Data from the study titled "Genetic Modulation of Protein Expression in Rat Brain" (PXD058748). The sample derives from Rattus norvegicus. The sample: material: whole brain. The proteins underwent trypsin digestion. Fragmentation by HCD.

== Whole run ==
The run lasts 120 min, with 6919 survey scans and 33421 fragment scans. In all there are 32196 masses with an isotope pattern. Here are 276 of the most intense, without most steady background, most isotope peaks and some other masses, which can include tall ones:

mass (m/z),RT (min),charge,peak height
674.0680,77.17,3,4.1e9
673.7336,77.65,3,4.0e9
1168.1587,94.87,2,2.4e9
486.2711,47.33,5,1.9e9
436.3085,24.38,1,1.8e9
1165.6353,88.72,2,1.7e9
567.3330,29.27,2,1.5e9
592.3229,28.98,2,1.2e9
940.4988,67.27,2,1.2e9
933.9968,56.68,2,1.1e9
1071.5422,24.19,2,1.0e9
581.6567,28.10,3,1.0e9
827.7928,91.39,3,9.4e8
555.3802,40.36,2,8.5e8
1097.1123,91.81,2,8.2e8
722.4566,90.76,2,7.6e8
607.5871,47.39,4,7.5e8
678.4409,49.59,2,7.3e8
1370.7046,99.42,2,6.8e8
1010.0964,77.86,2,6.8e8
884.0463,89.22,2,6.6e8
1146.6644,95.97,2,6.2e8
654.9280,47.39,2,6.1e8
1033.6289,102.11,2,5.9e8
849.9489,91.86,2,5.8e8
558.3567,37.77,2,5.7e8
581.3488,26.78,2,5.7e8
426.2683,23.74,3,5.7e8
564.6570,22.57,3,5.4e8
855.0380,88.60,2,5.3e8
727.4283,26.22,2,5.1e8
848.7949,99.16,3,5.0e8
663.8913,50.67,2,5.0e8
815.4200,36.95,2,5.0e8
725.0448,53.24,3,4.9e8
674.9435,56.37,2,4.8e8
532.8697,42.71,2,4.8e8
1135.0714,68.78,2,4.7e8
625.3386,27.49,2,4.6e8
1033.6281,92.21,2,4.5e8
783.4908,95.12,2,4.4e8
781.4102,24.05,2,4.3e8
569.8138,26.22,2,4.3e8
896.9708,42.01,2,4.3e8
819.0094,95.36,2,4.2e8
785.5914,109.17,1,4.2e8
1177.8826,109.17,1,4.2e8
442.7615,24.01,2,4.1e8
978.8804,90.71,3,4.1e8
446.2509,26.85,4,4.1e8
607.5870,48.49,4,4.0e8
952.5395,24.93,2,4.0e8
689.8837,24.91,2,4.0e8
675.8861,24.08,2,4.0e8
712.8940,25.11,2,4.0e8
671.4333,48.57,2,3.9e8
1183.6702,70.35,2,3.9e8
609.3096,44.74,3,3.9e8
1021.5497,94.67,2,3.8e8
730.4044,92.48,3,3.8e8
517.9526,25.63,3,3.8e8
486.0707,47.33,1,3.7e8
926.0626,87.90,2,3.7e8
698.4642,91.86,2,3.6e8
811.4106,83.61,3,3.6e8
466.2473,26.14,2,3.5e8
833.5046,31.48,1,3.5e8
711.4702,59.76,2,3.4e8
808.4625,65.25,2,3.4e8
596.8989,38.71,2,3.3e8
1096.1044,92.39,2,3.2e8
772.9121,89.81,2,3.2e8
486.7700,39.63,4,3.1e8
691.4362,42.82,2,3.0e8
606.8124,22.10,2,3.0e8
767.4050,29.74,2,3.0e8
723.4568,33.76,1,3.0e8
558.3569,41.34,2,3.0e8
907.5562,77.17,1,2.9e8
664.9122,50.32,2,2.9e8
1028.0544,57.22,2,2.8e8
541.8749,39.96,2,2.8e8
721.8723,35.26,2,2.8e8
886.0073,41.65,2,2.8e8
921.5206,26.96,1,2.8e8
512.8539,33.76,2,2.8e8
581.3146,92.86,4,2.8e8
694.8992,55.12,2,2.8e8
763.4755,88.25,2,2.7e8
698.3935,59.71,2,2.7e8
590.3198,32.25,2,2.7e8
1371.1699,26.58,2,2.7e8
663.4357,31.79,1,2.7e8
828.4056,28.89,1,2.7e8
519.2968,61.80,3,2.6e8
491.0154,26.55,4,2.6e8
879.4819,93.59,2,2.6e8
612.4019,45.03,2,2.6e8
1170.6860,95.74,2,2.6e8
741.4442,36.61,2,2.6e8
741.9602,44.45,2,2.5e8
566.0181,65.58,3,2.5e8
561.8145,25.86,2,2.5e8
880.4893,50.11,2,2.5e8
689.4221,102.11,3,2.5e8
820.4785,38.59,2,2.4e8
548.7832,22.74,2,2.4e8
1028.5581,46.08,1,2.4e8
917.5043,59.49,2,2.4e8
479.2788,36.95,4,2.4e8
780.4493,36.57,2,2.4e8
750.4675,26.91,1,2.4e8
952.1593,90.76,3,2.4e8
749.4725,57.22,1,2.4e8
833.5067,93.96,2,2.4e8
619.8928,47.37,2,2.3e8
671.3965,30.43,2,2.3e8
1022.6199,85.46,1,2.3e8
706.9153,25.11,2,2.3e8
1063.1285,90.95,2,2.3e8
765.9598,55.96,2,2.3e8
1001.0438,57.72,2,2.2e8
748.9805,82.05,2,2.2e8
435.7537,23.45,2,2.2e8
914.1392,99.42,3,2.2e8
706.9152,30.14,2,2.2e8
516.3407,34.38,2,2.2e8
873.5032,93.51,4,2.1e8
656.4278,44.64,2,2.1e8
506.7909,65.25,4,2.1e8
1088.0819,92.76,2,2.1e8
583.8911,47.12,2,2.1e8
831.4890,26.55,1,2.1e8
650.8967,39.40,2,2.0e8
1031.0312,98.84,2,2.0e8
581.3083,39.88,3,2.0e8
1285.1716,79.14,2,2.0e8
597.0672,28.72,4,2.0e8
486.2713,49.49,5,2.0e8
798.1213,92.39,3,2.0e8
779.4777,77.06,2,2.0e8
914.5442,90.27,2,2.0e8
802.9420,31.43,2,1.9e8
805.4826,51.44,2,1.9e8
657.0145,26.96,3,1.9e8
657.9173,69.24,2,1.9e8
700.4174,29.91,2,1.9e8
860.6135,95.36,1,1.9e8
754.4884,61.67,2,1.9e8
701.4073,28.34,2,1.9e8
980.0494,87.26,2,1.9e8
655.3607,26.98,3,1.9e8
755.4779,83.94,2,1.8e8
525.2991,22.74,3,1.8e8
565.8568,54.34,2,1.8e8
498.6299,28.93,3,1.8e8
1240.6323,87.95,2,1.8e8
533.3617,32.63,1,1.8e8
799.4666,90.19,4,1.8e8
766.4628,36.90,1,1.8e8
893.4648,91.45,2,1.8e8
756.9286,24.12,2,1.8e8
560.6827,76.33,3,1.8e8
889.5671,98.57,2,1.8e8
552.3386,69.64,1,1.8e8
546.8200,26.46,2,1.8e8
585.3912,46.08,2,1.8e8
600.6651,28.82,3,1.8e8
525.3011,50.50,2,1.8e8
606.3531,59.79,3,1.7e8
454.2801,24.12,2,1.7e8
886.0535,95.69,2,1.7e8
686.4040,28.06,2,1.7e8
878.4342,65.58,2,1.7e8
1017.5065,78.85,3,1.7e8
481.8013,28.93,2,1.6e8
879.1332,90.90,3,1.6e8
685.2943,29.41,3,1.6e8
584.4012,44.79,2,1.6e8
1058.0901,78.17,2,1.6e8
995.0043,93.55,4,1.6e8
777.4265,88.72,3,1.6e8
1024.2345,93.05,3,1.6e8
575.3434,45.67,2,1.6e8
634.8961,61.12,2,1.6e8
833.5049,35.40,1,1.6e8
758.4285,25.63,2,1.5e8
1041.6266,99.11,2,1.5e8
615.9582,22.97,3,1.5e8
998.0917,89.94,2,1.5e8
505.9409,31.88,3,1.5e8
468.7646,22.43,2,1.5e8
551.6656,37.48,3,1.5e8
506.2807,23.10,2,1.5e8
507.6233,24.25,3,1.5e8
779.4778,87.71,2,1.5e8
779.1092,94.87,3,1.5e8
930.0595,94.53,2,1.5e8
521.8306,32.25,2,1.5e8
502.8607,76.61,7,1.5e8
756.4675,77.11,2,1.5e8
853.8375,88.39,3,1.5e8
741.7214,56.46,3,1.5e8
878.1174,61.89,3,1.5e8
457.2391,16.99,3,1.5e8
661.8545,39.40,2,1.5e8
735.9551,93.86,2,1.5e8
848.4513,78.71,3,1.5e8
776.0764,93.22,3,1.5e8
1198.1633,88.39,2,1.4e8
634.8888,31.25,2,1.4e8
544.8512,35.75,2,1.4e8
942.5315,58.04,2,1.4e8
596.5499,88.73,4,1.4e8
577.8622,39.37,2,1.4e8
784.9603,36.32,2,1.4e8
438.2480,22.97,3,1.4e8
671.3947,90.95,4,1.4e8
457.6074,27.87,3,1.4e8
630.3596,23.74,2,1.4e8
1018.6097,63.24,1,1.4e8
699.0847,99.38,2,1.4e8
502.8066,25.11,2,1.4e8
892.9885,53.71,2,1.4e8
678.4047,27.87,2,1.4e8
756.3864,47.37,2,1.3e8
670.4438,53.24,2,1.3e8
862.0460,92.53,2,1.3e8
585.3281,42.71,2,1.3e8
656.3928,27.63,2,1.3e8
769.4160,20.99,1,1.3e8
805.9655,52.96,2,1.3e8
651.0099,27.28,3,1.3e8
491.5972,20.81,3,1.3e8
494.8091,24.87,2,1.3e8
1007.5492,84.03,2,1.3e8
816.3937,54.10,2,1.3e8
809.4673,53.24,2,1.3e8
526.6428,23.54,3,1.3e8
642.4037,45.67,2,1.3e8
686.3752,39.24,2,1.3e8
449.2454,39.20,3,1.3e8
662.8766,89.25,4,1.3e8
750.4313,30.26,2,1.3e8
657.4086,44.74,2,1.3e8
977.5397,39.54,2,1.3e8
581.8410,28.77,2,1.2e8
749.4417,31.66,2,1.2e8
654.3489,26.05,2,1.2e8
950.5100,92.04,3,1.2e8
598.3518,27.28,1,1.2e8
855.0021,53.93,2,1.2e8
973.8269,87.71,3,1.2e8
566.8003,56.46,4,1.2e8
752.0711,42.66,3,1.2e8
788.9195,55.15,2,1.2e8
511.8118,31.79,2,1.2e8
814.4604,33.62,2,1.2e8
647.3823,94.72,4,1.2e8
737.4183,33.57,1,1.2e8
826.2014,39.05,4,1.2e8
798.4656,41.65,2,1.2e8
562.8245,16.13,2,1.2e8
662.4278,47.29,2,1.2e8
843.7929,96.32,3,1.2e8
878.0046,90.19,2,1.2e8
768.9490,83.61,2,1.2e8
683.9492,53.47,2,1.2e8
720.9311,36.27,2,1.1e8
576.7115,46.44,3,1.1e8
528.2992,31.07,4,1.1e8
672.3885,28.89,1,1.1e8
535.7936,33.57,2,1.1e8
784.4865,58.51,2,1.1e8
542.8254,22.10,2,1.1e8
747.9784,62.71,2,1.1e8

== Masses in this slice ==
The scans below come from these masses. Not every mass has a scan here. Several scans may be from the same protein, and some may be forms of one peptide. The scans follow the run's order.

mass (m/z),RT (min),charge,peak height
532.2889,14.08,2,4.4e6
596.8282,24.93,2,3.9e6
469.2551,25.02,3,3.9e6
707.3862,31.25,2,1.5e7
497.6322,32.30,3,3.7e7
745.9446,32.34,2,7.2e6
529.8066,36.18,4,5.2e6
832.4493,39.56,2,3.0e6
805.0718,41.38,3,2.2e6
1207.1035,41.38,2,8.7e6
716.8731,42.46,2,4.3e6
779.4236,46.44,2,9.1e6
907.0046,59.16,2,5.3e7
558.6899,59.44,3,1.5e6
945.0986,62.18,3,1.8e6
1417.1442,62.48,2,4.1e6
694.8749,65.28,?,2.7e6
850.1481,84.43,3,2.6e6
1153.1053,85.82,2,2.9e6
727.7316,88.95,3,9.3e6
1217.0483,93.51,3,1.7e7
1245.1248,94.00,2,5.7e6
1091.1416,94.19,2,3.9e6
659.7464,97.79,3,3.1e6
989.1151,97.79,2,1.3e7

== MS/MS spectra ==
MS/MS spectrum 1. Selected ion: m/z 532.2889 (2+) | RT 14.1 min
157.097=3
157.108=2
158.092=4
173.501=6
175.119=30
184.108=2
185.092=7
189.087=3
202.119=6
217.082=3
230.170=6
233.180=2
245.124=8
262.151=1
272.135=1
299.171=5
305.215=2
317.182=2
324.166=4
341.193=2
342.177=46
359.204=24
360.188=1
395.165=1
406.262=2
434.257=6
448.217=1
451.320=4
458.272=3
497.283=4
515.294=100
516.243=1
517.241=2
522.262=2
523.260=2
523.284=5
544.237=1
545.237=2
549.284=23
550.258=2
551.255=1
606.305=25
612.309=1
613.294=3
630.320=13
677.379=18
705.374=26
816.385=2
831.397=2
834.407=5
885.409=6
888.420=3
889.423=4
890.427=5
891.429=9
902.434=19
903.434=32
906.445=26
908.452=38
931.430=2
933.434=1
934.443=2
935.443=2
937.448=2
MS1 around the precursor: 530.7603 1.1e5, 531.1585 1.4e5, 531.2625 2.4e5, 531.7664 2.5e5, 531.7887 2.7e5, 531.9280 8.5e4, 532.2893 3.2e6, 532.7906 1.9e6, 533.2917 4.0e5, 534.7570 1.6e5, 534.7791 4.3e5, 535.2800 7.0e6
Likeliest peptide: [+304.2071]-EDGVPSR
Conf.: high, 99%
Next best: n/a
Fragment annotation: 157.097 is GV internal; 157.108 is y1-18; 158.092 is y1-17; 175.119 is y1; 185.092 is PS internal; 245.124 is y2-17; 262.151 is y2; 305.215 is cleaved tag; 341.193 is y3-18; 342.177 is y3-17; 359.204 is y3; 406.262 is a1; 434.257 is b1; 458.272 is y4; 497.283 is y5-18; 515.294 is y5; 523.284 is prec-18(2+); 549.284 is b2; 606.305 is b3; 612.309 is y6-18; 613.294 is y6-17; 630.320 is y6; 677.379 is a4; 705.374 is b4

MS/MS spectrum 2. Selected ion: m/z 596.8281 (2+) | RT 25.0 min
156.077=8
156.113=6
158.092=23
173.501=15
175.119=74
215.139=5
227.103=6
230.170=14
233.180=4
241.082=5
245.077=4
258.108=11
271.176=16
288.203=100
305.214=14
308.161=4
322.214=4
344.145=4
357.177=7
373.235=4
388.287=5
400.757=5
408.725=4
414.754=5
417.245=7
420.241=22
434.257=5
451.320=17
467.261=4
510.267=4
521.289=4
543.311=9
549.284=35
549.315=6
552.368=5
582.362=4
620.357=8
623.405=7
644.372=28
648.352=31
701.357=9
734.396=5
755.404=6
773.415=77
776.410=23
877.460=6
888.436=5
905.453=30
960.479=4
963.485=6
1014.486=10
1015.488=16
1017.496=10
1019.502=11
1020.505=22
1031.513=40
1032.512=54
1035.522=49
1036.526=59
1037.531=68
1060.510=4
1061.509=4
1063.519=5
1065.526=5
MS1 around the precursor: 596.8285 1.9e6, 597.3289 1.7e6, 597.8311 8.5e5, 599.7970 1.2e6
Likeliest peptide: [+304.2071]-DEVQELR
Conf.: high, 99%
Next best: n/a
Fragment annotation: 158.092 is y1-17; 175.119 is y1; 258.108 is QE internal; 271.176 is y2-17; 288.203 is y2; 305.214 is cleaved tag; 357.177 is EVQ internal; 417.245 is y3; 420.241 is b1; 521.289 is a2; 549.284 is b2; 620.357 is a3; 644.372 is y5; 648.352 is b3; 755.404 is y6-18; 773.415 is y6; 776.410 is b4; 877.460 is a5; 905.453 is b5

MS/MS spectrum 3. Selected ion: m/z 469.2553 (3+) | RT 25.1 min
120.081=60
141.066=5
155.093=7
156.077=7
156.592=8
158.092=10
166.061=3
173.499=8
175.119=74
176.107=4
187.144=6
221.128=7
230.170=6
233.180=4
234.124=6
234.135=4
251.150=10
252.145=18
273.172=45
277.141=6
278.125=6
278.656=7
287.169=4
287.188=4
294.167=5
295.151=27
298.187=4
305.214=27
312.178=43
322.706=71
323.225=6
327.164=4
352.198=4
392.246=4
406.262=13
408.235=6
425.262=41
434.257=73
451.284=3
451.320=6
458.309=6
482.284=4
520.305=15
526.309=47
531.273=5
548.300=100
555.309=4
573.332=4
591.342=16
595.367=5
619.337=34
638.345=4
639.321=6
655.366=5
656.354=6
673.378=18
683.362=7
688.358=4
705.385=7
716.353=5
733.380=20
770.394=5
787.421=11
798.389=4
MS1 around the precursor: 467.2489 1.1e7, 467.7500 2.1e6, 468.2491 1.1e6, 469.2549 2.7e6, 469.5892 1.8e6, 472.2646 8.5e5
Likeliest peptide: [+304.2071]-ENANFTIHR
Conf.: high, 99%
Next best: n/a
Fragment annotation: 120.081 is F immonium; 156.592 is y2(2+); 158.092 is y1-17; 175.119 is y1; 251.150 is IH internal; 294.167 is y2-18; 295.151 is y2-17; 305.214 is cleaved tag; 312.178 is y2; 352.198 is TIH internal; 406.262 is a1; 408.235 is y3-17; 425.262 is y3; 434.257 is b1; 520.305 is a2; 526.309 is y4; 531.273 is b2-17; 548.300 is b2; 591.342 is a3; 619.337 is b3; 655.366 is y5-18; 656.354 is y5-17; 673.378 is y5; 705.385 is a4; 716.353 is b4-17; 733.380 is b4; 770.394 is y6-17; 787.421 is y6

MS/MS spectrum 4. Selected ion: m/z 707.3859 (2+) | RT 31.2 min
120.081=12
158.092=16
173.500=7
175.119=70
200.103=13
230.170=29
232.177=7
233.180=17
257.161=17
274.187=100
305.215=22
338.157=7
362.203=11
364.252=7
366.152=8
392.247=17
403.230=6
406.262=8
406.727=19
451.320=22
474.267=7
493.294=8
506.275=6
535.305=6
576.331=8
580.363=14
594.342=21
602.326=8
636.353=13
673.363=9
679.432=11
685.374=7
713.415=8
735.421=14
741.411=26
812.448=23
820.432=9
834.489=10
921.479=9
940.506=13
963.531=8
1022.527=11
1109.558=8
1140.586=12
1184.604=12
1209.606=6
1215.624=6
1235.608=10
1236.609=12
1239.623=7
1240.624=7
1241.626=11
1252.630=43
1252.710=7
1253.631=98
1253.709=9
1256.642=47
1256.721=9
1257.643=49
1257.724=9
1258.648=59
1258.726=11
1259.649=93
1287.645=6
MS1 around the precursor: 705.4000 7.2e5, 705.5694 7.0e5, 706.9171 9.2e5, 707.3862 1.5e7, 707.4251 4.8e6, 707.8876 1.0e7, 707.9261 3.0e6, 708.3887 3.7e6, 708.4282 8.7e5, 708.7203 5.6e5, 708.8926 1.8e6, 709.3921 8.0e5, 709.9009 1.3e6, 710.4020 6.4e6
Likeliest peptide: [+304.2071]-STTFAQAEVR
Conf.: high, 99%
Next best: n/a
Fragment annotation: 120.081 is F immonium; 158.092 is y1-17; 175.119 is y1; 257.161 is y2-17; 274.187 is y2; 305.215 is cleaved tag; 364.252 is a1; 392.247 is b1; 403.230 is y3; 474.267 is y4; 493.294 is b2; 576.331 is b3-18; 594.342 is b3; 602.326 is y5; 673.363 is y6; 713.415 is a4; 741.411 is b4; 812.448 is b5; 820.432 is y7; 921.479 is y8; 940.506 is b6; 1022.527 is y9; 1140.586 is b8
Probably co-isolated: [+304.2071]-TETVVEK[+304.2071]/2 at m/z 707.43, with 451.320 is y1; 535.305 is b2; 580.363 is y2; 636.353 is b3; 679.432 is y3; 735.421 is b4; 834.489 is b5; 963.531 is b6

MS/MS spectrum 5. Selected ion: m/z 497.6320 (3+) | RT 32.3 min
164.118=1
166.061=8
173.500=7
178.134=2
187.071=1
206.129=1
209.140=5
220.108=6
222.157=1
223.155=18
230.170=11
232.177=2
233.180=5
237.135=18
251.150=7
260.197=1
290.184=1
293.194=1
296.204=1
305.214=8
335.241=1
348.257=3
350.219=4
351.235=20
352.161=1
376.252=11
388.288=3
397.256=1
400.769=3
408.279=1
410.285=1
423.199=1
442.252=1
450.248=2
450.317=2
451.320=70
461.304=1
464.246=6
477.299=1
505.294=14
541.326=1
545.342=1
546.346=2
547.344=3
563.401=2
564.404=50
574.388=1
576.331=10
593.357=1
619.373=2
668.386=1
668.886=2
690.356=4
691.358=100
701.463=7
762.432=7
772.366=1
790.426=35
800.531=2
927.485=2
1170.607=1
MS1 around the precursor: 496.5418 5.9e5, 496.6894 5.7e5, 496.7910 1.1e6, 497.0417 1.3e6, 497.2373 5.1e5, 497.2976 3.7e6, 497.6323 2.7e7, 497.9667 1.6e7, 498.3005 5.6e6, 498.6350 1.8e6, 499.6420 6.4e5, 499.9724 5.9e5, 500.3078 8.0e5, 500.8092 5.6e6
Likeliest peptide: [+304.2071]-AEADVHIK[+304.2071]
Conf.: high, 99%
Next best: n/a
Fragment annotation: 187.071 is AD internal; 209.140 is VH-28 internal; 223.155 is HI-28 internal; 237.135 is VH internal; 251.150 is HI internal; 305.214 is cleaved tag; 348.257 is a1; 350.219 is VHI internal; 351.235 is y3(2+); 352.161 is DVH internal; 376.252 is b1; 400.769 is y4(2+); 423.199 is ADVH internal; 451.320 is y1; 464.246 is b6(2+); 477.299 is a2; 505.294 is b2; 564.404 is y2; 576.331 is b3; 691.358 is b4; 701.463 is y3; 762.432 is a5; 790.426 is b5; 800.531 is y4; 927.485 is b6

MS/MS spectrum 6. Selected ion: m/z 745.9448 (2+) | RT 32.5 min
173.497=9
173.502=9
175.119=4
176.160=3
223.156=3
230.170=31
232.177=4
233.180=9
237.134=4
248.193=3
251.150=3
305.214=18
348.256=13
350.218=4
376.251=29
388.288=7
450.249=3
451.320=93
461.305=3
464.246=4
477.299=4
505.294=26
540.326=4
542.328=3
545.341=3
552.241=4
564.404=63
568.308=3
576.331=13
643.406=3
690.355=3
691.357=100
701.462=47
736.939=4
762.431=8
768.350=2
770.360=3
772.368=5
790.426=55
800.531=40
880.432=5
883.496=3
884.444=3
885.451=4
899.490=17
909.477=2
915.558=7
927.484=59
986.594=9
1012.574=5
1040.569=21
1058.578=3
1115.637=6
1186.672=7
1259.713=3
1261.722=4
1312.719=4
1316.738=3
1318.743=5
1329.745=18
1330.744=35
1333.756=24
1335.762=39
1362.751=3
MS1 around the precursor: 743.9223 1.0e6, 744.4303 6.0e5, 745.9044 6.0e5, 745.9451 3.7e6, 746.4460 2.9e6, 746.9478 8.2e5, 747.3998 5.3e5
Same neutral mass as scan 5, at another charge and at about the same time. Shared peaks include that scan's b4, b5, b6, b6(2+), y1, y2, y3 and y4.
Likeliest peptide: [+304.2071]-AEADVHIK[+304.2071]
Conf.: high, 99%
Next best: n/a
Fragment annotation: 223.156 is HI-28 internal; 237.134 is VH internal; 251.150 is HI internal; 305.214 is cleaved tag; 348.256 is a1; 350.218 is VHI internal; 376.251 is b1; 451.320 is y1; 464.246 is b6(2+); 477.299 is a2; 505.294 is b2; 564.404 is y2; 576.331 is b3; 691.357 is b4; 701.462 is y3; 736.939 is prec-18(2+); 762.431 is a5; 790.426 is b5; 800.531 is y4; 899.490 is a6; 909.477 is b6-18; 915.558 is y5; 927.484 is b6; 986.594 is y6; 1012.574 is a7; 1040.569 is b7; 1115.637 is y7

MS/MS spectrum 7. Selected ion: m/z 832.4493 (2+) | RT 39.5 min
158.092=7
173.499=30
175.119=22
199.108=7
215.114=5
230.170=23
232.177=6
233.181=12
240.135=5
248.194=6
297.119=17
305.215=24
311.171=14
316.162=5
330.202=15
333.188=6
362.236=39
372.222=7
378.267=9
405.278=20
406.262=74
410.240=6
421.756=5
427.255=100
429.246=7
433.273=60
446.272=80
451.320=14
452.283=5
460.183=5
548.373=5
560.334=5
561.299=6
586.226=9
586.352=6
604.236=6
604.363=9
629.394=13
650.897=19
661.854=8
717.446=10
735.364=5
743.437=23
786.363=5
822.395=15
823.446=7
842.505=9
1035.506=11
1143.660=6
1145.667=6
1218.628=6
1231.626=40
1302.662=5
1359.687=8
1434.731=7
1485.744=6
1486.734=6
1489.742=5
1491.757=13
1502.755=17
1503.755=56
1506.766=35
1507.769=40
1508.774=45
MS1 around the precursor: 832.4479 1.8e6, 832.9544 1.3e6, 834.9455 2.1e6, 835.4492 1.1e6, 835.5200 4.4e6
Likeliest peptide: [+304.2071]-GAPVNVSSSDLTGR
Conf.: high, 99%
Next best: n/a
Fragment annotation: 158.092 is y1-17; 175.119 is y1; 215.114 is y2-17; 305.215 is cleaved tag; 311.171 is PVN internal; 316.162 is y3-17; 333.188 is y3; 362.236 is b1; 405.278 is a2; 410.240 is PVNV internal; 429.246 is y4-17; 433.273 is b2; 446.272 is y4; 561.299 is y5; 629.394 is b4; 735.364 is y7; 743.437 is b5; 822.395 is y8; 823.446 is prec-18(2+); 842.505 is b6; 1035.506 is y10; 1218.628 is b10; 1231.626 is y12; 1302.662 is y13

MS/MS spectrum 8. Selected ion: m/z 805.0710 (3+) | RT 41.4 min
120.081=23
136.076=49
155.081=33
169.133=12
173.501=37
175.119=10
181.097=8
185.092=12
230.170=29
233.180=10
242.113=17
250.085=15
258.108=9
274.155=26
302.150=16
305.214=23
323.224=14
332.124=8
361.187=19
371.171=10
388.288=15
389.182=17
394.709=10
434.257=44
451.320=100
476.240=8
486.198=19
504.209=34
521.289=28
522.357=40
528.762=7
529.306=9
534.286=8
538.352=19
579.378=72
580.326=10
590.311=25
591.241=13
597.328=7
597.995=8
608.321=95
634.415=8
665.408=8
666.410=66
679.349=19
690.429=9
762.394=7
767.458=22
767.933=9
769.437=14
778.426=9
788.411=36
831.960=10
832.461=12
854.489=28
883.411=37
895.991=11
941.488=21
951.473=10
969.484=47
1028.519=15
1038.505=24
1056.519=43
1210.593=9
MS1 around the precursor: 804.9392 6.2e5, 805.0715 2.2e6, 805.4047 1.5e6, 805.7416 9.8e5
Likeliest peptide: [+304.2071]-ESSPTYSPGFSDSTSGAK[+304.2071]
Conf.: high, 99%
Next best: n/a
Fragment annotation: 120.081 is F immonium; 136.076 is Y immonium; 155.081 is PG internal; 185.092 is SP internal; 242.113 is SPG internal; 302.150 is PGF internal; 305.214 is cleaved tag; 389.182 is SPGF internal; 434.257 is b1; 451.320 is y1; 504.209 is PGFSD internal; 521.289 is b2; 522.357 is y2; 579.378 is y3; 580.326 is a3; 590.311 is b3-18; 591.241 is PGFSDS internal; 608.321 is b3; 666.410 is y4; 679.349 is y11(2+); 767.458 is y5; 788.411 is b5-18; 854.489 is y6; 941.488 is a6; 951.473 is b6-18; 969.484 is b6; 1028.519 is a7; 1038.505 is b7-18; 1056.519 is b7; 1210.593 is b9

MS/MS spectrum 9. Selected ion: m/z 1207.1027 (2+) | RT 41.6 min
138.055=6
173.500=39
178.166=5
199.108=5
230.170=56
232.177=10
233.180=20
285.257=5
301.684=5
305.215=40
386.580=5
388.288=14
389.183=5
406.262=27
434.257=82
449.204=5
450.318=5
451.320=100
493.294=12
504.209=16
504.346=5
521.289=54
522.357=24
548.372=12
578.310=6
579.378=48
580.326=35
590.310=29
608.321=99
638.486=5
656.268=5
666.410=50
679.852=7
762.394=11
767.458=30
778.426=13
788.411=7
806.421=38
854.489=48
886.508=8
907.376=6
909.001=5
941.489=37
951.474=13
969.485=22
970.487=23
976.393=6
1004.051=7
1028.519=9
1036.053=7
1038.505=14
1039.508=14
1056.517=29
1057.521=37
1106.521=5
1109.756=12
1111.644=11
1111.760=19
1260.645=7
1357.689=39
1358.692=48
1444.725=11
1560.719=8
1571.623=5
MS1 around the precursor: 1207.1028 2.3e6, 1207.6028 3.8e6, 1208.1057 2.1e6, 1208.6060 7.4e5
Same neutral mass as scan 8, at another charge and at about the same time. Shared peaks include that scan's b6, b7, y1, y2, y3, y4, y5 and y6.
Likeliest peptide: [+304.2071]-ESSPTYSPGFSDSTSGAK[+304.2071]
Conf.: high, 99%
Next best: n/a
Fragment annotation: 199.108 is PT internal; 305.215 is cleaved tag; 389.183 is SPGF internal; 406.262 is a1; 434.257 is b1; 449.204 is SPTY internal; 451.320 is y1; 493.294 is a2; 504.209 is PGFSD internal; 504.346 is y2-18; 521.289 is b2; 522.357 is y2; 579.378 is y3; 580.326 is a3; 590.310 is b3-18; 608.321 is b3; 666.410 is y4; 767.458 is y5; 778.426 is a5; 788.411 is b5-18; 806.421 is b5; 854.489 is y6; 941.489 is a6; 951.474 is b6-18; 969.485 is b6; 970.487 is b6 iso1; 1028.519 is a7; 1038.505 is b7-18; 1039.508 is b7-18 iso1; 1056.517 is b7; 1057.521 is b7 iso1; 1260.645 is y10; 1357.689 is y11; 1358.692 is y11 iso1; 1444.725 is y12

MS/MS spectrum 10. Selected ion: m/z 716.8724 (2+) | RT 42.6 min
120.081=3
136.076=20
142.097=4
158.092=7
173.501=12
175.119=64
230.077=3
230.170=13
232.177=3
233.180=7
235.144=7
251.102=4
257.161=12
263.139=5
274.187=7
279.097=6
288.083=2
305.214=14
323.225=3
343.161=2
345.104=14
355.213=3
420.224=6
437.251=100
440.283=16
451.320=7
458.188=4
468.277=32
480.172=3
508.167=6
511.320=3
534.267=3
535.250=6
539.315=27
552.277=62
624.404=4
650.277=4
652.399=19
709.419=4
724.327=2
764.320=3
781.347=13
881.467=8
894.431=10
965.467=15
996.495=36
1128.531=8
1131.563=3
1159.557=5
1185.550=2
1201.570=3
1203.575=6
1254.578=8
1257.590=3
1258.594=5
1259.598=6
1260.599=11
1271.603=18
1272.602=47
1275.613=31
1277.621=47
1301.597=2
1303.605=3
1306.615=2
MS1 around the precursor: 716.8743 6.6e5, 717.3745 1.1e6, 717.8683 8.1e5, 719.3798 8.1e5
Likeliest peptide: [+304.2071]-YAIGGDDYVR
Conf.: high, 99%
Next best: n/a
Fragment annotation: 136.076 is Y immonium; 158.092 is y1-17; 175.119 is y1; 230.077 is GGD internal; 235.144 is YV-28 internal; 251.102 is DY-28 internal; 257.161 is y2-17; 263.139 is YV internal; 274.187 is y2; 279.097 is DY internal; 288.083 is GDD internal; 305.214 is cleaved tag; 343.161 is IGGD internal; 345.104 is GGDD internal; 420.224 is y3-17; 437.251 is y3; 440.283 is a1; 468.277 is b1; 511.320 is a2; 534.267 is y4-18; 535.250 is y4-17; 539.315 is b2; 552.277 is y4; 624.404 is a3; 650.277 is y5-17; 652.399 is b3; 709.419 is b4; 724.327 is y6; 764.320 is y7-17; 781.347 is y7; 881.467 is b6; 894.431 is y8; 965.467 is y9; 996.495 is b7; 1131.563 is a8; 1159.557 is b8

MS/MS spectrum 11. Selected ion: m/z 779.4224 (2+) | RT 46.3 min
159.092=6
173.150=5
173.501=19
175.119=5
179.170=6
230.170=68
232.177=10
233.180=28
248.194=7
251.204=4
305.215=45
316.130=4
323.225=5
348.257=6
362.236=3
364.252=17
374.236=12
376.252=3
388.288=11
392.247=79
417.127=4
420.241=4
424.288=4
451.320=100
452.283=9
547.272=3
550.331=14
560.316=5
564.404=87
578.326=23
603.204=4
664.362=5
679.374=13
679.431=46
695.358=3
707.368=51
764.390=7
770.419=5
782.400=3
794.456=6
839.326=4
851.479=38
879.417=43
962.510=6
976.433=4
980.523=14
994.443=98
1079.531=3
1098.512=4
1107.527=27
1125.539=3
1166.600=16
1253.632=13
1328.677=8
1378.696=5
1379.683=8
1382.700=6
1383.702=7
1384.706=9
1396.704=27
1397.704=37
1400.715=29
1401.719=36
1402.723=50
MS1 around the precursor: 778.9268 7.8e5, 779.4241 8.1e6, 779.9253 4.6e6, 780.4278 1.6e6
Likeliest peptide: [+304.2071]-SWEGDDIK[+304.2071]
Conf.: high, 99%
Next best: n/a
Fragment annotation: 159.092 is W immonium; 305.215 is cleaved tag; 316.130 is WE internal; 364.252 is a1; 392.247 is b1; 417.127 is EGDD internal; 451.320 is y1; 550.331 is a2; 560.316 is b2-18; 564.404 is y2; 578.326 is b2; 679.374 is a3; 679.431 is y3; 707.368 is b3; 764.390 is b4; 770.419 is prec-18(2+); 794.456 is y4; 851.479 is y5; 879.417 is b5; 962.510 is y6-18; 976.433 is b6-18; 980.523 is y6; 994.443 is b6; 1079.531 is a7; 1107.527 is b7; 1166.600 is y7

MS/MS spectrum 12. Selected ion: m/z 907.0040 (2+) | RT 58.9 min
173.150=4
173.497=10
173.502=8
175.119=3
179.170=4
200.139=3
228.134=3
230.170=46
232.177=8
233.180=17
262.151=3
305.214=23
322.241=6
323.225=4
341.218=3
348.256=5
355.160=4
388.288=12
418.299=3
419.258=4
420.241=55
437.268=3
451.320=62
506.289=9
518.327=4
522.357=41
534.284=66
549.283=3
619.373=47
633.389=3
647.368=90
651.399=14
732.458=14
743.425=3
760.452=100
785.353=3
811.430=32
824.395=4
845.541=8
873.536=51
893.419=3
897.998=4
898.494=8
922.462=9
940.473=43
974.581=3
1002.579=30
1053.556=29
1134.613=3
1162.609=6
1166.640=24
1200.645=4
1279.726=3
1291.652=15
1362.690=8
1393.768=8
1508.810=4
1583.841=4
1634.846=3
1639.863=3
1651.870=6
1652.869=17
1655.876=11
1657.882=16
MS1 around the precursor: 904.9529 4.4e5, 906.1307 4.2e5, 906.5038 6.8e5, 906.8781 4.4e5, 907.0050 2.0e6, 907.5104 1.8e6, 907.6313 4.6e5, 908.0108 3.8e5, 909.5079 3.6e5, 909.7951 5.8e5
Likeliest peptide: [+304.2071]-DNILIEC[+57.0215]EAK[+304.2071]
Conf.: high, 99%
Next best: n/a
Fragment annotation: 200.139 is NI-28 internal; 228.134 is NI internal; 305.214 is cleaved tag; 341.218 is NIL internal; 420.241 is b1; 451.320 is y1; 506.289 is a2; 522.357 is y2; 534.284 is b2; 619.373 is a3; 633.389 is y3-18; 647.368 is b3; 651.399 is y3; 732.458 is a4; 743.425 is b4-17; 760.452 is b4; 811.430 is y4; 845.541 is a5; 873.536 is b5; 897.998 is prec-18(2+); 898.494 is prec-17(2+); 922.462 is y5-18; 940.473 is y5; 974.581 is a6; 1002.579 is b6; 1053.556 is y6; 1134.613 is a7; 1162.609 is b7; 1166.640 is y7; 1279.726 is y8; 1291.652 is b8; 1362.690 is b9; 1393.768 is y9

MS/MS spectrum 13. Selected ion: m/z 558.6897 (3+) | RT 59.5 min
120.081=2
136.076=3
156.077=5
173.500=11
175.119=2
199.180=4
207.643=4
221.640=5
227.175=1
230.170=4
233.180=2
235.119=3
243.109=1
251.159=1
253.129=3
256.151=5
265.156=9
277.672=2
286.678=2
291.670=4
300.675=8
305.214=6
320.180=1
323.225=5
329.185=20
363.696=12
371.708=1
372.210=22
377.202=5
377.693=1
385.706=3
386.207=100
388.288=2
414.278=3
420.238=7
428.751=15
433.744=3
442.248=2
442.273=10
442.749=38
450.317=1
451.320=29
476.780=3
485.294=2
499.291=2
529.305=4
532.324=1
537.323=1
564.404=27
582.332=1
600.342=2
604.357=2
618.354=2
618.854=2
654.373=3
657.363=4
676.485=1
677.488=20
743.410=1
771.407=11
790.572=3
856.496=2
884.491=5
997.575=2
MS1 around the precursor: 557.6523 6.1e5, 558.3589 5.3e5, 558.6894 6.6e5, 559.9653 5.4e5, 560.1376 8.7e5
Likeliest peptide: [+304.2071]-HSAGNLIILK[+304.2071]
Conf.: high, 99%
Next best: n/a
Fragment annotation: 199.180 is LI-28 internal; 221.640 is b1(2+); 227.175 is LI internal; 243.109 is AGN internal; 256.151 is b2-18(2+); 265.156 is b2(2+); 291.670 is b3-18(2+); 300.675 is b3(2+); 305.214 is cleaved tag; 320.180 is b4-18(2+); 329.185 is b4(2+); 377.202 is b5-18(2+); 377.693 is b5-17(2+); 386.207 is b5(2+); 414.278 is a1; 433.744 is b6-18(2+); 442.273 is b1; 442.749 is b6(2+); 451.320 is y1; 499.291 is b7(2+); 529.305 is b2; 564.404 is y2; 582.332 is b3-18; 600.342 is b3; 657.363 is b4; 677.488 is y3; 743.410 is a5; 771.407 is b5; 790.572 is y4; 856.496 is a6; 884.491 is b6; 997.575 is b7

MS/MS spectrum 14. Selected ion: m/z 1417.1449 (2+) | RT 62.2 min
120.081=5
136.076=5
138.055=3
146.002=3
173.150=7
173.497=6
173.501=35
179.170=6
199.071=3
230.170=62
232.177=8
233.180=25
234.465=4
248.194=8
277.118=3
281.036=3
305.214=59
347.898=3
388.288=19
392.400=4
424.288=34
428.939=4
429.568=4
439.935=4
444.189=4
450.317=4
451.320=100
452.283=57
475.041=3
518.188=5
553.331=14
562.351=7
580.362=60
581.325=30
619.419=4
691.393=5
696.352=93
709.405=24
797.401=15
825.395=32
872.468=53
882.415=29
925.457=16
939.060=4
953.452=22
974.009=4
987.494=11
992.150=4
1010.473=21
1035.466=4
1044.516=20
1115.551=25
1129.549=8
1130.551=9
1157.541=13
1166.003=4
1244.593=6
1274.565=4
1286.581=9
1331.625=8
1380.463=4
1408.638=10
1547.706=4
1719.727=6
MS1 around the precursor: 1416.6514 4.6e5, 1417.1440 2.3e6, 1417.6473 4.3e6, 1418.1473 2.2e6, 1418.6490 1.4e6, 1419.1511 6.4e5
Likeliest peptide: [+304.2071]-FEDEGAGFEESSEAGDYEEK[+304.2071]
Conf.: high, 99%
Next best: n/a
Fragment annotation: 120.081 is F immonium; 136.076 is Y immonium; 277.118 is FE internal; 305.214 is cleaved tag; 424.288 is a1; 451.320 is y1; 452.283 is b1; 553.331 is a2; 562.351 is y2-18; 580.362 is y2; 581.325 is b2; 691.393 is y3-18; 696.352 is b3; 709.405 is y3; 797.401 is a4; 825.395 is b4; 872.468 is y4; 882.415 is b5; 925.457 is a6; 953.452 is b6; 987.494 is y5; 1010.473 is b7; 1044.516 is y6; 1115.551 is y7; 1129.549 is a8; 1130.551 is a8 iso1; 1157.541 is b8; 1244.593 is y8; 1286.581 is b9; 1331.625 is y9; 1408.638 is prec-17(2+); 1547.706 is y11

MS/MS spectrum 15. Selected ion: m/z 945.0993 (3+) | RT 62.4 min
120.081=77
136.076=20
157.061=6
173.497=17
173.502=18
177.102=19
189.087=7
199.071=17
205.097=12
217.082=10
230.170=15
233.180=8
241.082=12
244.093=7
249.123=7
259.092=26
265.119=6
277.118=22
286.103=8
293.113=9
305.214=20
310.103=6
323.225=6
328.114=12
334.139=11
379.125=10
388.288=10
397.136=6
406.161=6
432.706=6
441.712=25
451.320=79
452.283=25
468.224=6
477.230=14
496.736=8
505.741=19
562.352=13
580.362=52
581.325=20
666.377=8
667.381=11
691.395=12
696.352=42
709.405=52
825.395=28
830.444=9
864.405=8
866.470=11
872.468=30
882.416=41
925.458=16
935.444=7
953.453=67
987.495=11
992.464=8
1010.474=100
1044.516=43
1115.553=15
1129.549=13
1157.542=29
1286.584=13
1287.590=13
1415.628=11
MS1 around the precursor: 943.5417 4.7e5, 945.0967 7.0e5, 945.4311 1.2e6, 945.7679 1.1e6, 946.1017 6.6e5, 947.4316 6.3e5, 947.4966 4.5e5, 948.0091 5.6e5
The same neutral mass as scan 14, in a different charge state and at about the same time. Shared peaks include scan 14's b9, y1, y2, y3, y4, y5, y6 and y7.
Likeliest peptide: [+304.2071]-FEDEGAGFEESSEAGDYEEK[+304.2071]
Conf.: high, 99%
Next best: n/a
Fragment annotation: 120.081 is F immonium; 136.076 is Y immonium; 177.102 is GF-28 internal; 189.087 is ES-28 internal; 199.071 is ES-18 internal; 205.097 is GF internal; 217.082 is ES internal; 241.082 is EE-18 internal; 244.093 is AGD internal; 249.123 is FE-28 internal; 259.092 is EE internal; 265.119 is YE-28 internal; 277.118 is FE internal; 293.113 is YE internal; 305.214 is cleaved tag; 334.139 is GFE internal; 406.161 is FEE internal; 451.320 is y1; 452.283 is b1; 562.352 is y2-18; 580.362 is y2; 581.325 is b2; 691.395 is y3-18; 696.352 is b3; 709.405 is y3; 825.395 is b4; 864.405 is b5-18; 872.468 is y4; 882.416 is b5; 925.458 is a6; 935.444 is b6-18; 953.453 is b6; 987.495 is y5; 992.464 is b7-18; 1010.474 is b7; 1044.516 is y6; 1115.553 is y7; 1129.549 is a8; 1157.542 is b8; 1286.584 is b9; 1287.590 is b9 iso1; 1415.628 is b10

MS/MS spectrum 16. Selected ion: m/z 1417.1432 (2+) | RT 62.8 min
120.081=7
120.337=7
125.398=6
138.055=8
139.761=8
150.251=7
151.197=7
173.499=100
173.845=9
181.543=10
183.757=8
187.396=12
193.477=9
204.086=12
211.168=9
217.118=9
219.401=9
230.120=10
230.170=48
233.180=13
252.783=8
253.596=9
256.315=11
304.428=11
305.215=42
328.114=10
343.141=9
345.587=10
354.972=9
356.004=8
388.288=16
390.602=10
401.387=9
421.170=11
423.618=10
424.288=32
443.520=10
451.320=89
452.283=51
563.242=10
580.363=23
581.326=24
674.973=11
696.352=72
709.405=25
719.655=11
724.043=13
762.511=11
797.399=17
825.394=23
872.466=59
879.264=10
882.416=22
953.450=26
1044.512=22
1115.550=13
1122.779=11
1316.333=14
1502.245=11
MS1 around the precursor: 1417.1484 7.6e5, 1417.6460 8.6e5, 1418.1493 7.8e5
Same precursor as scan 14. Recurring here: that scan's b5, b6, y1, y2, y3, y4, y6 and y7.
Likeliest peptide: [+304.2071]-FEDEGAGFEESSEAGDYEEK[+304.2071]
Conf.: high, 99%
Next best: n/a
Fragment annotation: 120.081 is F immonium; 305.215 is cleaved tag; 424.288 is a1; 451.320 is y1; 452.283 is b1; 580.363 is y2; 581.326 is b2; 696.352 is b3; 709.405 is y3; 797.399 is a4; 825.394 is b4; 872.466 is y4; 882.416 is b5; 953.450 is b6; 1044.512 is y6; 1115.550 is y7

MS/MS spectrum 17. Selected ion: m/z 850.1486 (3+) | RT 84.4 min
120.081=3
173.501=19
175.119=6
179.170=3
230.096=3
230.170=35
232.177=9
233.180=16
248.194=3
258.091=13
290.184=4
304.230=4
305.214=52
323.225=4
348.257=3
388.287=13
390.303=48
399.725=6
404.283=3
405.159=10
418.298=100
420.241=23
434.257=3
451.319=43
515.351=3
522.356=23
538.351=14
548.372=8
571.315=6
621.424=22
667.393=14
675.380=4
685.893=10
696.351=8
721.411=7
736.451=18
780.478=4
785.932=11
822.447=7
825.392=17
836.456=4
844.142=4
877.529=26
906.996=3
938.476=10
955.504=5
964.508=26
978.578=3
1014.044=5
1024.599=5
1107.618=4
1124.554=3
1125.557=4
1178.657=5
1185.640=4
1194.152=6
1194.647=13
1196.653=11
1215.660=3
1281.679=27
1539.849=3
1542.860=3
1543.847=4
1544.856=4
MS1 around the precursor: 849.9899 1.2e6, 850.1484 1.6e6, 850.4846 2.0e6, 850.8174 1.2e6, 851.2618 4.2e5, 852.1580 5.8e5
Likeliest peptide: [+304.2071]-DFEELK[+304.2071]AEEIDVAK[+304.2071]
Conf.: high, 99%
Next best: n/a
Fragment annotation: 120.081 is F immonium; 305.214 is cleaved tag; 420.241 is b1; 451.319 is y1; 522.356 is y2; 621.424 is y3; 685.893 is b6(2+); 696.351 is b3; 721.411 is b7(2+); 736.451 is y4; 785.932 is b8(2+); 825.392 is b4; 844.142 is prec-18(3+); 906.996 is b10(2+); 938.476 is b5; 955.504 is b11-18(2+); 964.508 is b11(2+); 978.578 is y6; 1014.044 is b12(2+); 1107.618 is y7; 1178.657 is y8
Probably co-isolated: [+304.2071]-IPC[+57.0215]FPIESK[+304.2071]/2 at m/z 849.99, with 515.351 is b2; 538.351 is y2; 667.393 is y3; 675.380 is b3; 780.478 is y4; 822.447 is b4; 877.529 is y5; 1024.599 is y6; 1281.679 is y8

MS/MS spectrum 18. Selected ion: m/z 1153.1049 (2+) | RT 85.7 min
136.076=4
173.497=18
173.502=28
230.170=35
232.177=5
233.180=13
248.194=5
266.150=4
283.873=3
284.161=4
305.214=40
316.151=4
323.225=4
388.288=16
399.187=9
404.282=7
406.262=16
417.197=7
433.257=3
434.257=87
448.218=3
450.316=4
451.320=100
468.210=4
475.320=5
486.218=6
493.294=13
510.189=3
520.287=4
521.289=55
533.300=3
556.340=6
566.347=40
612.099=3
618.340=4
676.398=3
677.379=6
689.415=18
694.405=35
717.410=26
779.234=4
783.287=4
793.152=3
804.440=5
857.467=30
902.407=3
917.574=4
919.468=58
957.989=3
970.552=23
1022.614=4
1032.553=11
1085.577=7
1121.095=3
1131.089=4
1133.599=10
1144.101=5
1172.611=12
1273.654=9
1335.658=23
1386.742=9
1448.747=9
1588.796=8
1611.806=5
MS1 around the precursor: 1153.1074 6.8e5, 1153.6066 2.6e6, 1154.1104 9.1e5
Likeliest peptide: [+304.2071]-ESPVSDLTSDLYQDK[+304.2071]
Conf.: high, 99%
Next best: n/a
Fragment annotation: 136.076 is Y immonium; 266.150 is SPV-18 internal; 284.161 is SPV internal; 305.214 is cleaved tag; 316.151 is SDL internal; 399.187 is PVSD internal; 406.262 is a1; 417.197 is SDLT internal; 434.257 is b1; 451.320 is y1; 493.294 is a2; 521.289 is b2; 566.347 is y2; 618.340 is b3; 676.398 is y3-18; 677.379 is y3-17; 689.415 is a4; 694.405 is y3; 717.410 is b4; 804.440 is b5; 857.467 is y4; 919.468 is b6; 970.552 is y5; 1032.553 is b7; 1085.577 is y6; 1133.599 is b8; 1144.101 is prec-18(2+); 1172.611 is y7; 1273.654 is y8; 1335.658 is b10; 1386.742 is y9; 1448.747 is b11; 1588.796 is y11; 1611.806 is b12

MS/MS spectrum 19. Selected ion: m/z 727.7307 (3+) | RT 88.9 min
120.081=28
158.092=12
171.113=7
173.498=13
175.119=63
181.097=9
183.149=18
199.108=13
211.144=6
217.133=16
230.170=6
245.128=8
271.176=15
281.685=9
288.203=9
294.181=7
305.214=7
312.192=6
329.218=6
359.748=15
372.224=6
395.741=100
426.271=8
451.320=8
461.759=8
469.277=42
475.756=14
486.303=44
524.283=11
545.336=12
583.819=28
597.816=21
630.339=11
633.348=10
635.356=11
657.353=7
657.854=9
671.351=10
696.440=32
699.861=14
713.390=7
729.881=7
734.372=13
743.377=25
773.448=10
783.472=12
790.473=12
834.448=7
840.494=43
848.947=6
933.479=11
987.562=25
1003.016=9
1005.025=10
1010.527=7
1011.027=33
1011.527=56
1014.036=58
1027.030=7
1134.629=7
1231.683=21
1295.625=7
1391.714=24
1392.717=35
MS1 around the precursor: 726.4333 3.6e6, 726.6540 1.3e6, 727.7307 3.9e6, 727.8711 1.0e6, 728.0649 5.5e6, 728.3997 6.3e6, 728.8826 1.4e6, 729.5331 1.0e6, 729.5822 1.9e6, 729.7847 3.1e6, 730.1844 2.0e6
Likeliest peptide: [+304.2071]-TRLDC[+57.0215]PFFGSPIPTLR
Conf.: high, 99%
Next best: n/a
Fragment annotation: 120.081 is F immonium; 158.092 is y1-17; 171.113 is PT-28 internal; 175.119 is y1; 181.097 is PT-18 internal; 183.149 is PI-28 internal; 199.108 is PT internal; 211.144 is PI internal; 217.133 is PF-28 internal; 245.128 is PF internal; 271.176 is y2-17; 281.685 is b2(2+); 288.203 is y2; 294.181 is IPT-18 internal; 305.214 is cleaved tag; 312.192 is IPT internal; 329.218 is b3-18(2+); 372.224 is y3-17; 395.741 is b4(2+); 469.277 is y4-17; 475.756 is b5(2+); 486.303 is y4; 524.283 is b6(2+); 545.336 is b2-17; 597.816 is b7(2+); 671.351 is b8(2+); 696.440 is y6; 699.861 is b9(2+); 734.372 is b10-18(2+); 743.377 is b10(2+); 773.448 is b4-17; 783.472 is y7; 790.473 is b4; 840.494 is y8; 933.479 is b5-17; 987.562 is y9; 1134.629 is y10; 1231.683 is y11; 1391.714 is y12; 1392.717 is y12 iso1

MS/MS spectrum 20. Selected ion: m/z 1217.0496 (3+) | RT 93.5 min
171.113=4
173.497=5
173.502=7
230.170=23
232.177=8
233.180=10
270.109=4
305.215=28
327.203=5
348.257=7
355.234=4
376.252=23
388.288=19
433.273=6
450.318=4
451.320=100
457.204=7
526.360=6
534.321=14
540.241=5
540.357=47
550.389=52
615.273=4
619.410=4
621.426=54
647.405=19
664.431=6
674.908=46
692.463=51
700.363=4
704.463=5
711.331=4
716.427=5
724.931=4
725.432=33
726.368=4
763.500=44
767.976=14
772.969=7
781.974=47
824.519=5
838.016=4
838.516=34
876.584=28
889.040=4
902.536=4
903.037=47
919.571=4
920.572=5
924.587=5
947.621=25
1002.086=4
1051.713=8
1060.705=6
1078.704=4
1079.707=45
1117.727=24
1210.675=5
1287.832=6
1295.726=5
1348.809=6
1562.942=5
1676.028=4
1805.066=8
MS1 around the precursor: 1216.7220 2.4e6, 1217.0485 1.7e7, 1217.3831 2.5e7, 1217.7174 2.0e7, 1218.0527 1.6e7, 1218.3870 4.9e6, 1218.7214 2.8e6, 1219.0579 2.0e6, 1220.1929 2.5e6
Likeliest peptide: [+304.2071]-AGTLK[+304.2071]PGDTIIEPTSGNTGIGLALAAAVK[+304.2071]
Conf.: high, 99%
Next best: n/a
Fragment annotation: 171.113 is GI internal; 270.109 is PGD internal; 305.215 is cleaved tag; 327.203 is ALAA internal; 348.257 is a1; 355.234 is IGLA internal; 376.252 is b1; 433.273 is b2; 451.320 is y1; 457.204 is PTSGN internal; 534.321 is b3; 540.357 is b5(2+); 550.389 is y2; 619.410 is a4; 621.426 is y3; 647.405 is b4; 674.908 is b8(2+); 692.463 is y4; 704.463 is GTLK[+304.2071] internal; 716.427 is b9-18(2+); 725.432 is b9(2+); 763.500 is y5; 772.969 is b10-18(2+); 781.974 is b10(2+); 838.516 is b11(2+); 876.584 is y6; 903.037 is b12(2+); 947.621 is y7; 1002.086 is b14(2+); 1051.713 is a5; 1060.705 is y8; 1079.707 is b5; 1117.727 is y9; 1287.832 is y11; 1348.809 is b8; 1562.942 is b10; 1676.028 is b11; 1805.066 is b12

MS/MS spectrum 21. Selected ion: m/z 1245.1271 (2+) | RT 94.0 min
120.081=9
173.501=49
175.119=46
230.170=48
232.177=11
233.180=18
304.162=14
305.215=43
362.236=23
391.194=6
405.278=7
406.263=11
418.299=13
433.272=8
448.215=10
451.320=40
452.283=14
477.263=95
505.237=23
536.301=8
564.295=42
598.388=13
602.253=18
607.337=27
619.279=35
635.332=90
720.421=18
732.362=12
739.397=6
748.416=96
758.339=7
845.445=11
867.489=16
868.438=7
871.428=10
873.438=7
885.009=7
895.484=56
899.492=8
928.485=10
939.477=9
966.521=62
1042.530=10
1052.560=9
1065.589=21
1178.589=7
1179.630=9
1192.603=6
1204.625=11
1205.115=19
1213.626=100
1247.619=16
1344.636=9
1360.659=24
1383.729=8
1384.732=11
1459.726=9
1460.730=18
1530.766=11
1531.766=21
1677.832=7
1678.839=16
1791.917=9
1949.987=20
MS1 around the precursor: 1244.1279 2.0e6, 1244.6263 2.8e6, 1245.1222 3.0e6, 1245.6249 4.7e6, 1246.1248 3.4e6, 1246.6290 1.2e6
Likeliest peptide: [+304.2071]-GDSALFAVNGFNM[+15.9949]LINGGSER
Conf.: high, 99%
Next best: n/a
Fragment annotation: 120.081 is F immonium; 175.119 is y1; 304.162 is y2; 305.215 is cleaved tag; 362.236 is b1; 391.194 is y3; 448.215 is y4; 477.263 is b2; 505.237 is y5; 536.301 is a3; 564.295 is b3; 602.253 is y6-17; 607.337 is a4; 619.279 is y6; 635.332 is b4; 720.421 is a5; 732.362 is y7; 748.416 is b5; 845.445 is y8; 867.489 is a6; 871.428 is y16(2+); 895.484 is b6; 928.485 is y9-64; 966.521 is b7; 1042.530 is y10-64; 1065.589 is b8; 1179.630 is b9; 1360.659 is y13-64; 1383.729 is b11; 1384.732 is b11 iso1; 1459.726 is y14-64; 1530.766 is y15-64; 1677.832 is y16-64

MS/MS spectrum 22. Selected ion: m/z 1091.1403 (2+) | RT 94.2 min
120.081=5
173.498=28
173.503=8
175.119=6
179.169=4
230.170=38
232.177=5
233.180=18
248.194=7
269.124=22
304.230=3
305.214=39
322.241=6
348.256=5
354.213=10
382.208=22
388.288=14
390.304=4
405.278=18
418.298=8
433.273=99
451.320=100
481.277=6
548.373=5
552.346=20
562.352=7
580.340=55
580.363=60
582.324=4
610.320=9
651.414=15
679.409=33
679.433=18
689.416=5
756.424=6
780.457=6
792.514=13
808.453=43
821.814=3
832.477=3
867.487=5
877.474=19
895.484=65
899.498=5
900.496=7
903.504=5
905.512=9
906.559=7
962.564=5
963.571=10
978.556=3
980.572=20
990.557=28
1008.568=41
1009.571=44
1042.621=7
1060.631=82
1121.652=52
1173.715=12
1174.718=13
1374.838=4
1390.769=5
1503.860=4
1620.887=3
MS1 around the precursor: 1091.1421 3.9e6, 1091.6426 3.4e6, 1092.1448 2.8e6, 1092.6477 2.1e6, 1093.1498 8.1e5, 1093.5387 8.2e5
Likeliest peptide: [+304.2071]-QFVESLLPGNLVEK[+304.2071]
Conf.: high, 99%
Next best: n/a
Fragment annotation: 120.081 is F immonium; 269.124 is PGN internal; 305.214 is cleaved tag; 382.208 is LPGN internal; 405.278 is a1; 433.273 is b1; 451.320 is y1; 481.277 is PGNLV internal; 552.346 is a2; 562.352 is y2-18; 580.340 is b2; 580.363 is y2; 610.320 is PGNLVE internal; 651.414 is a3; 679.409 is b3; 679.433 is y3; 780.457 is a4; 792.514 is y4; 808.453 is b4; 867.487 is a5; 877.474 is b5-18; 895.484 is b5; 906.559 is y5; 963.571 is y6; 980.572 is a6; 990.557 is b6-18; 1008.568 is b6; 1009.571 is b6 iso1; 1042.621 is y7-18; 1060.631 is y7; 1121.652 is b7; 1173.715 is y8; 1174.718 is y8 iso1

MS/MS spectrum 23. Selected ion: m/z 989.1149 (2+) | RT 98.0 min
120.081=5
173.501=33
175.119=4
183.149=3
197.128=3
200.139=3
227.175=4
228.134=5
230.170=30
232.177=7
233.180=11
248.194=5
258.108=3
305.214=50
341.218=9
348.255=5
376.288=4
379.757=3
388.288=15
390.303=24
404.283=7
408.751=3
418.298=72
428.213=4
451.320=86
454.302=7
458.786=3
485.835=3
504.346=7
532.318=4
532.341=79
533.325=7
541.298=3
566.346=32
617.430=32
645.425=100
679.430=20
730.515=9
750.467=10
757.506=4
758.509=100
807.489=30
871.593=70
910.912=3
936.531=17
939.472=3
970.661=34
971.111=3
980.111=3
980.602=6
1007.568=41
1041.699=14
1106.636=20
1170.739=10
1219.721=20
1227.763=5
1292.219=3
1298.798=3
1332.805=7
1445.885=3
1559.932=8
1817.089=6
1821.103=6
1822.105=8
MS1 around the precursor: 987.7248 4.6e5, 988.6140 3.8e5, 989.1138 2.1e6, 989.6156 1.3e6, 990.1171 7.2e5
Likeliest peptide: [+304.2071]-LNIIIVAEGAIDK[+304.2071]
Conf.: high, 99%
Next best: n/a
Fragment annotation: 200.139 is NI-28 internal; 227.175 is II internal; 228.134 is NI internal; 258.108 is AEG internal; 305.214 is cleaved tag; 341.218 is NII internal; 390.303 is a1; 418.298 is b1; 451.320 is y1; 454.302 is NIII internal; 504.346 is a2; 532.341 is b2; 566.346 is y2; 617.430 is a3; 645.425 is b3; 679.430 is y3; 730.515 is a4; 750.467 is y4; 758.509 is b4; 807.489 is y5; 871.593 is b5; 936.531 is y6; 970.661 is b6; 980.111 is prec-18(2+); 980.602 is prec-17(2+); 1007.568 is y7; 1041.699 is b7; 1106.636 is y8; 1170.739 is b8; 1219.721 is y9; 1227.763 is b9; 1298.798 is b10; 1332.805 is y10; 1445.885 is y11; 1559.932 is y12

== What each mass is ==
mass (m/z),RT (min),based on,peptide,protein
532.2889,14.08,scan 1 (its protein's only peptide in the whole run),[+304.2071]-EDGVPSR,Mark3 (rests on one peptide)
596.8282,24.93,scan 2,[+304.2071]-DEVQELR,Arhgef7
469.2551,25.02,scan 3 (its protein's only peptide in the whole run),[+304.2071]-ENANFTIHR,Vwa5a (rests on one peptide)
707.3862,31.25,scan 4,[+304.2071]-STTFAQAEVR,Lrpprc
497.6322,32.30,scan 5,[+304.2071]-AEADVHIK[+304.2071],Map1b
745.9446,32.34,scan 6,[+304.2071]-AEADVHIK[+304.2071],Map1b
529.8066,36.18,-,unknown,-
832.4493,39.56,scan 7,[+304.2071]-GAPVNVSSSDLTGR,Csnk1d
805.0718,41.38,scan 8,[+304.2071]-ESSPTYSPGFSDSTSGAK[+304.2071],Map1b
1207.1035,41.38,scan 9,[+304.2071]-ESSPTYSPGFSDSTSGAK[+304.2071],Map1b
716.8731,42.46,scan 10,[+304.2071]-YAIGGDDYVR,Pcyox1
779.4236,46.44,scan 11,[+304.2071]-SWEGDDIK[+304.2071],Arhgef7
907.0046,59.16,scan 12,[+304.2071]-DNILIEC[+57.0215]EAK[+304.2071],Nfasc
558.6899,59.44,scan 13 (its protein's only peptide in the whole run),[+304.2071]-HSAGNLIILK[+304.2071],Pcdhac2 (rests on one peptide)
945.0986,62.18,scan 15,[+304.2071]-FEDEGAGFEESSEAGDYEEK[+304.2071],Map1b
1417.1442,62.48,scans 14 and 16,[+304.2071]-FEDEGAGFEESSEAGDYEEK[+304.2071],Map1b
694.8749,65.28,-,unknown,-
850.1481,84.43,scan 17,[+304.2071]-DFEELK[+304.2071]AEEIDVAK[+304.2071],Map1b
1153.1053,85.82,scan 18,[+304.2071]-ESPVSDLTSDLYQDK[+304.2071],Map1b
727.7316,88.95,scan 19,[+304.2071]-TRLDC[+57.0215]PFFGSPIPTLR,Nfasc
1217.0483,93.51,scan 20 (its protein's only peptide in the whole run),[+304.2071]-AGTLK[+304.2071]PGDTIIEPTSGNTGIGLALAAAVK[+304.2071],Cbs (rests on one peptide)
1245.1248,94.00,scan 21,[+304.2071]-GDSALFAVNGFNM[+15.9949]LINGGSER,Map1b
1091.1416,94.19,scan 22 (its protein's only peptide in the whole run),[+304.2071]-QFVESLLPGNLVEK[+304.2071],Dnajc16 (rests on one peptide)
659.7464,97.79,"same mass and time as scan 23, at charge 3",[+304.2071]-LNIIIVAEGAIDK[+304.2071],Pfkm
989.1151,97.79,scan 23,[+304.2071]-LNIIIVAEGAIDK[+304.2071],Pfkm

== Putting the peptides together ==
- Scans 2 and 11: 2 peptides of Rho guanine nucleotide exchange factor 7 (Arhgef7, O55043). These scans cover residues 290-297 and 599-605 of its 646 residues.
- Scans 5, 6, 8, 9, 14, 15, 16, 17, 18 and 21: 6 peptides of Microtubule-associated protein 1B (Map1b, P15205). These scans cover residues 270-290, 832-845, 919-938, 973-980, 1435-1449 and 1784-1801 of its 2461 residues.
- Scans 12 and 19: 2 peptides of Neurofascin (Nfasc, P97685). These scans cover residues 57-66 and 448-463 of its 1240 residues.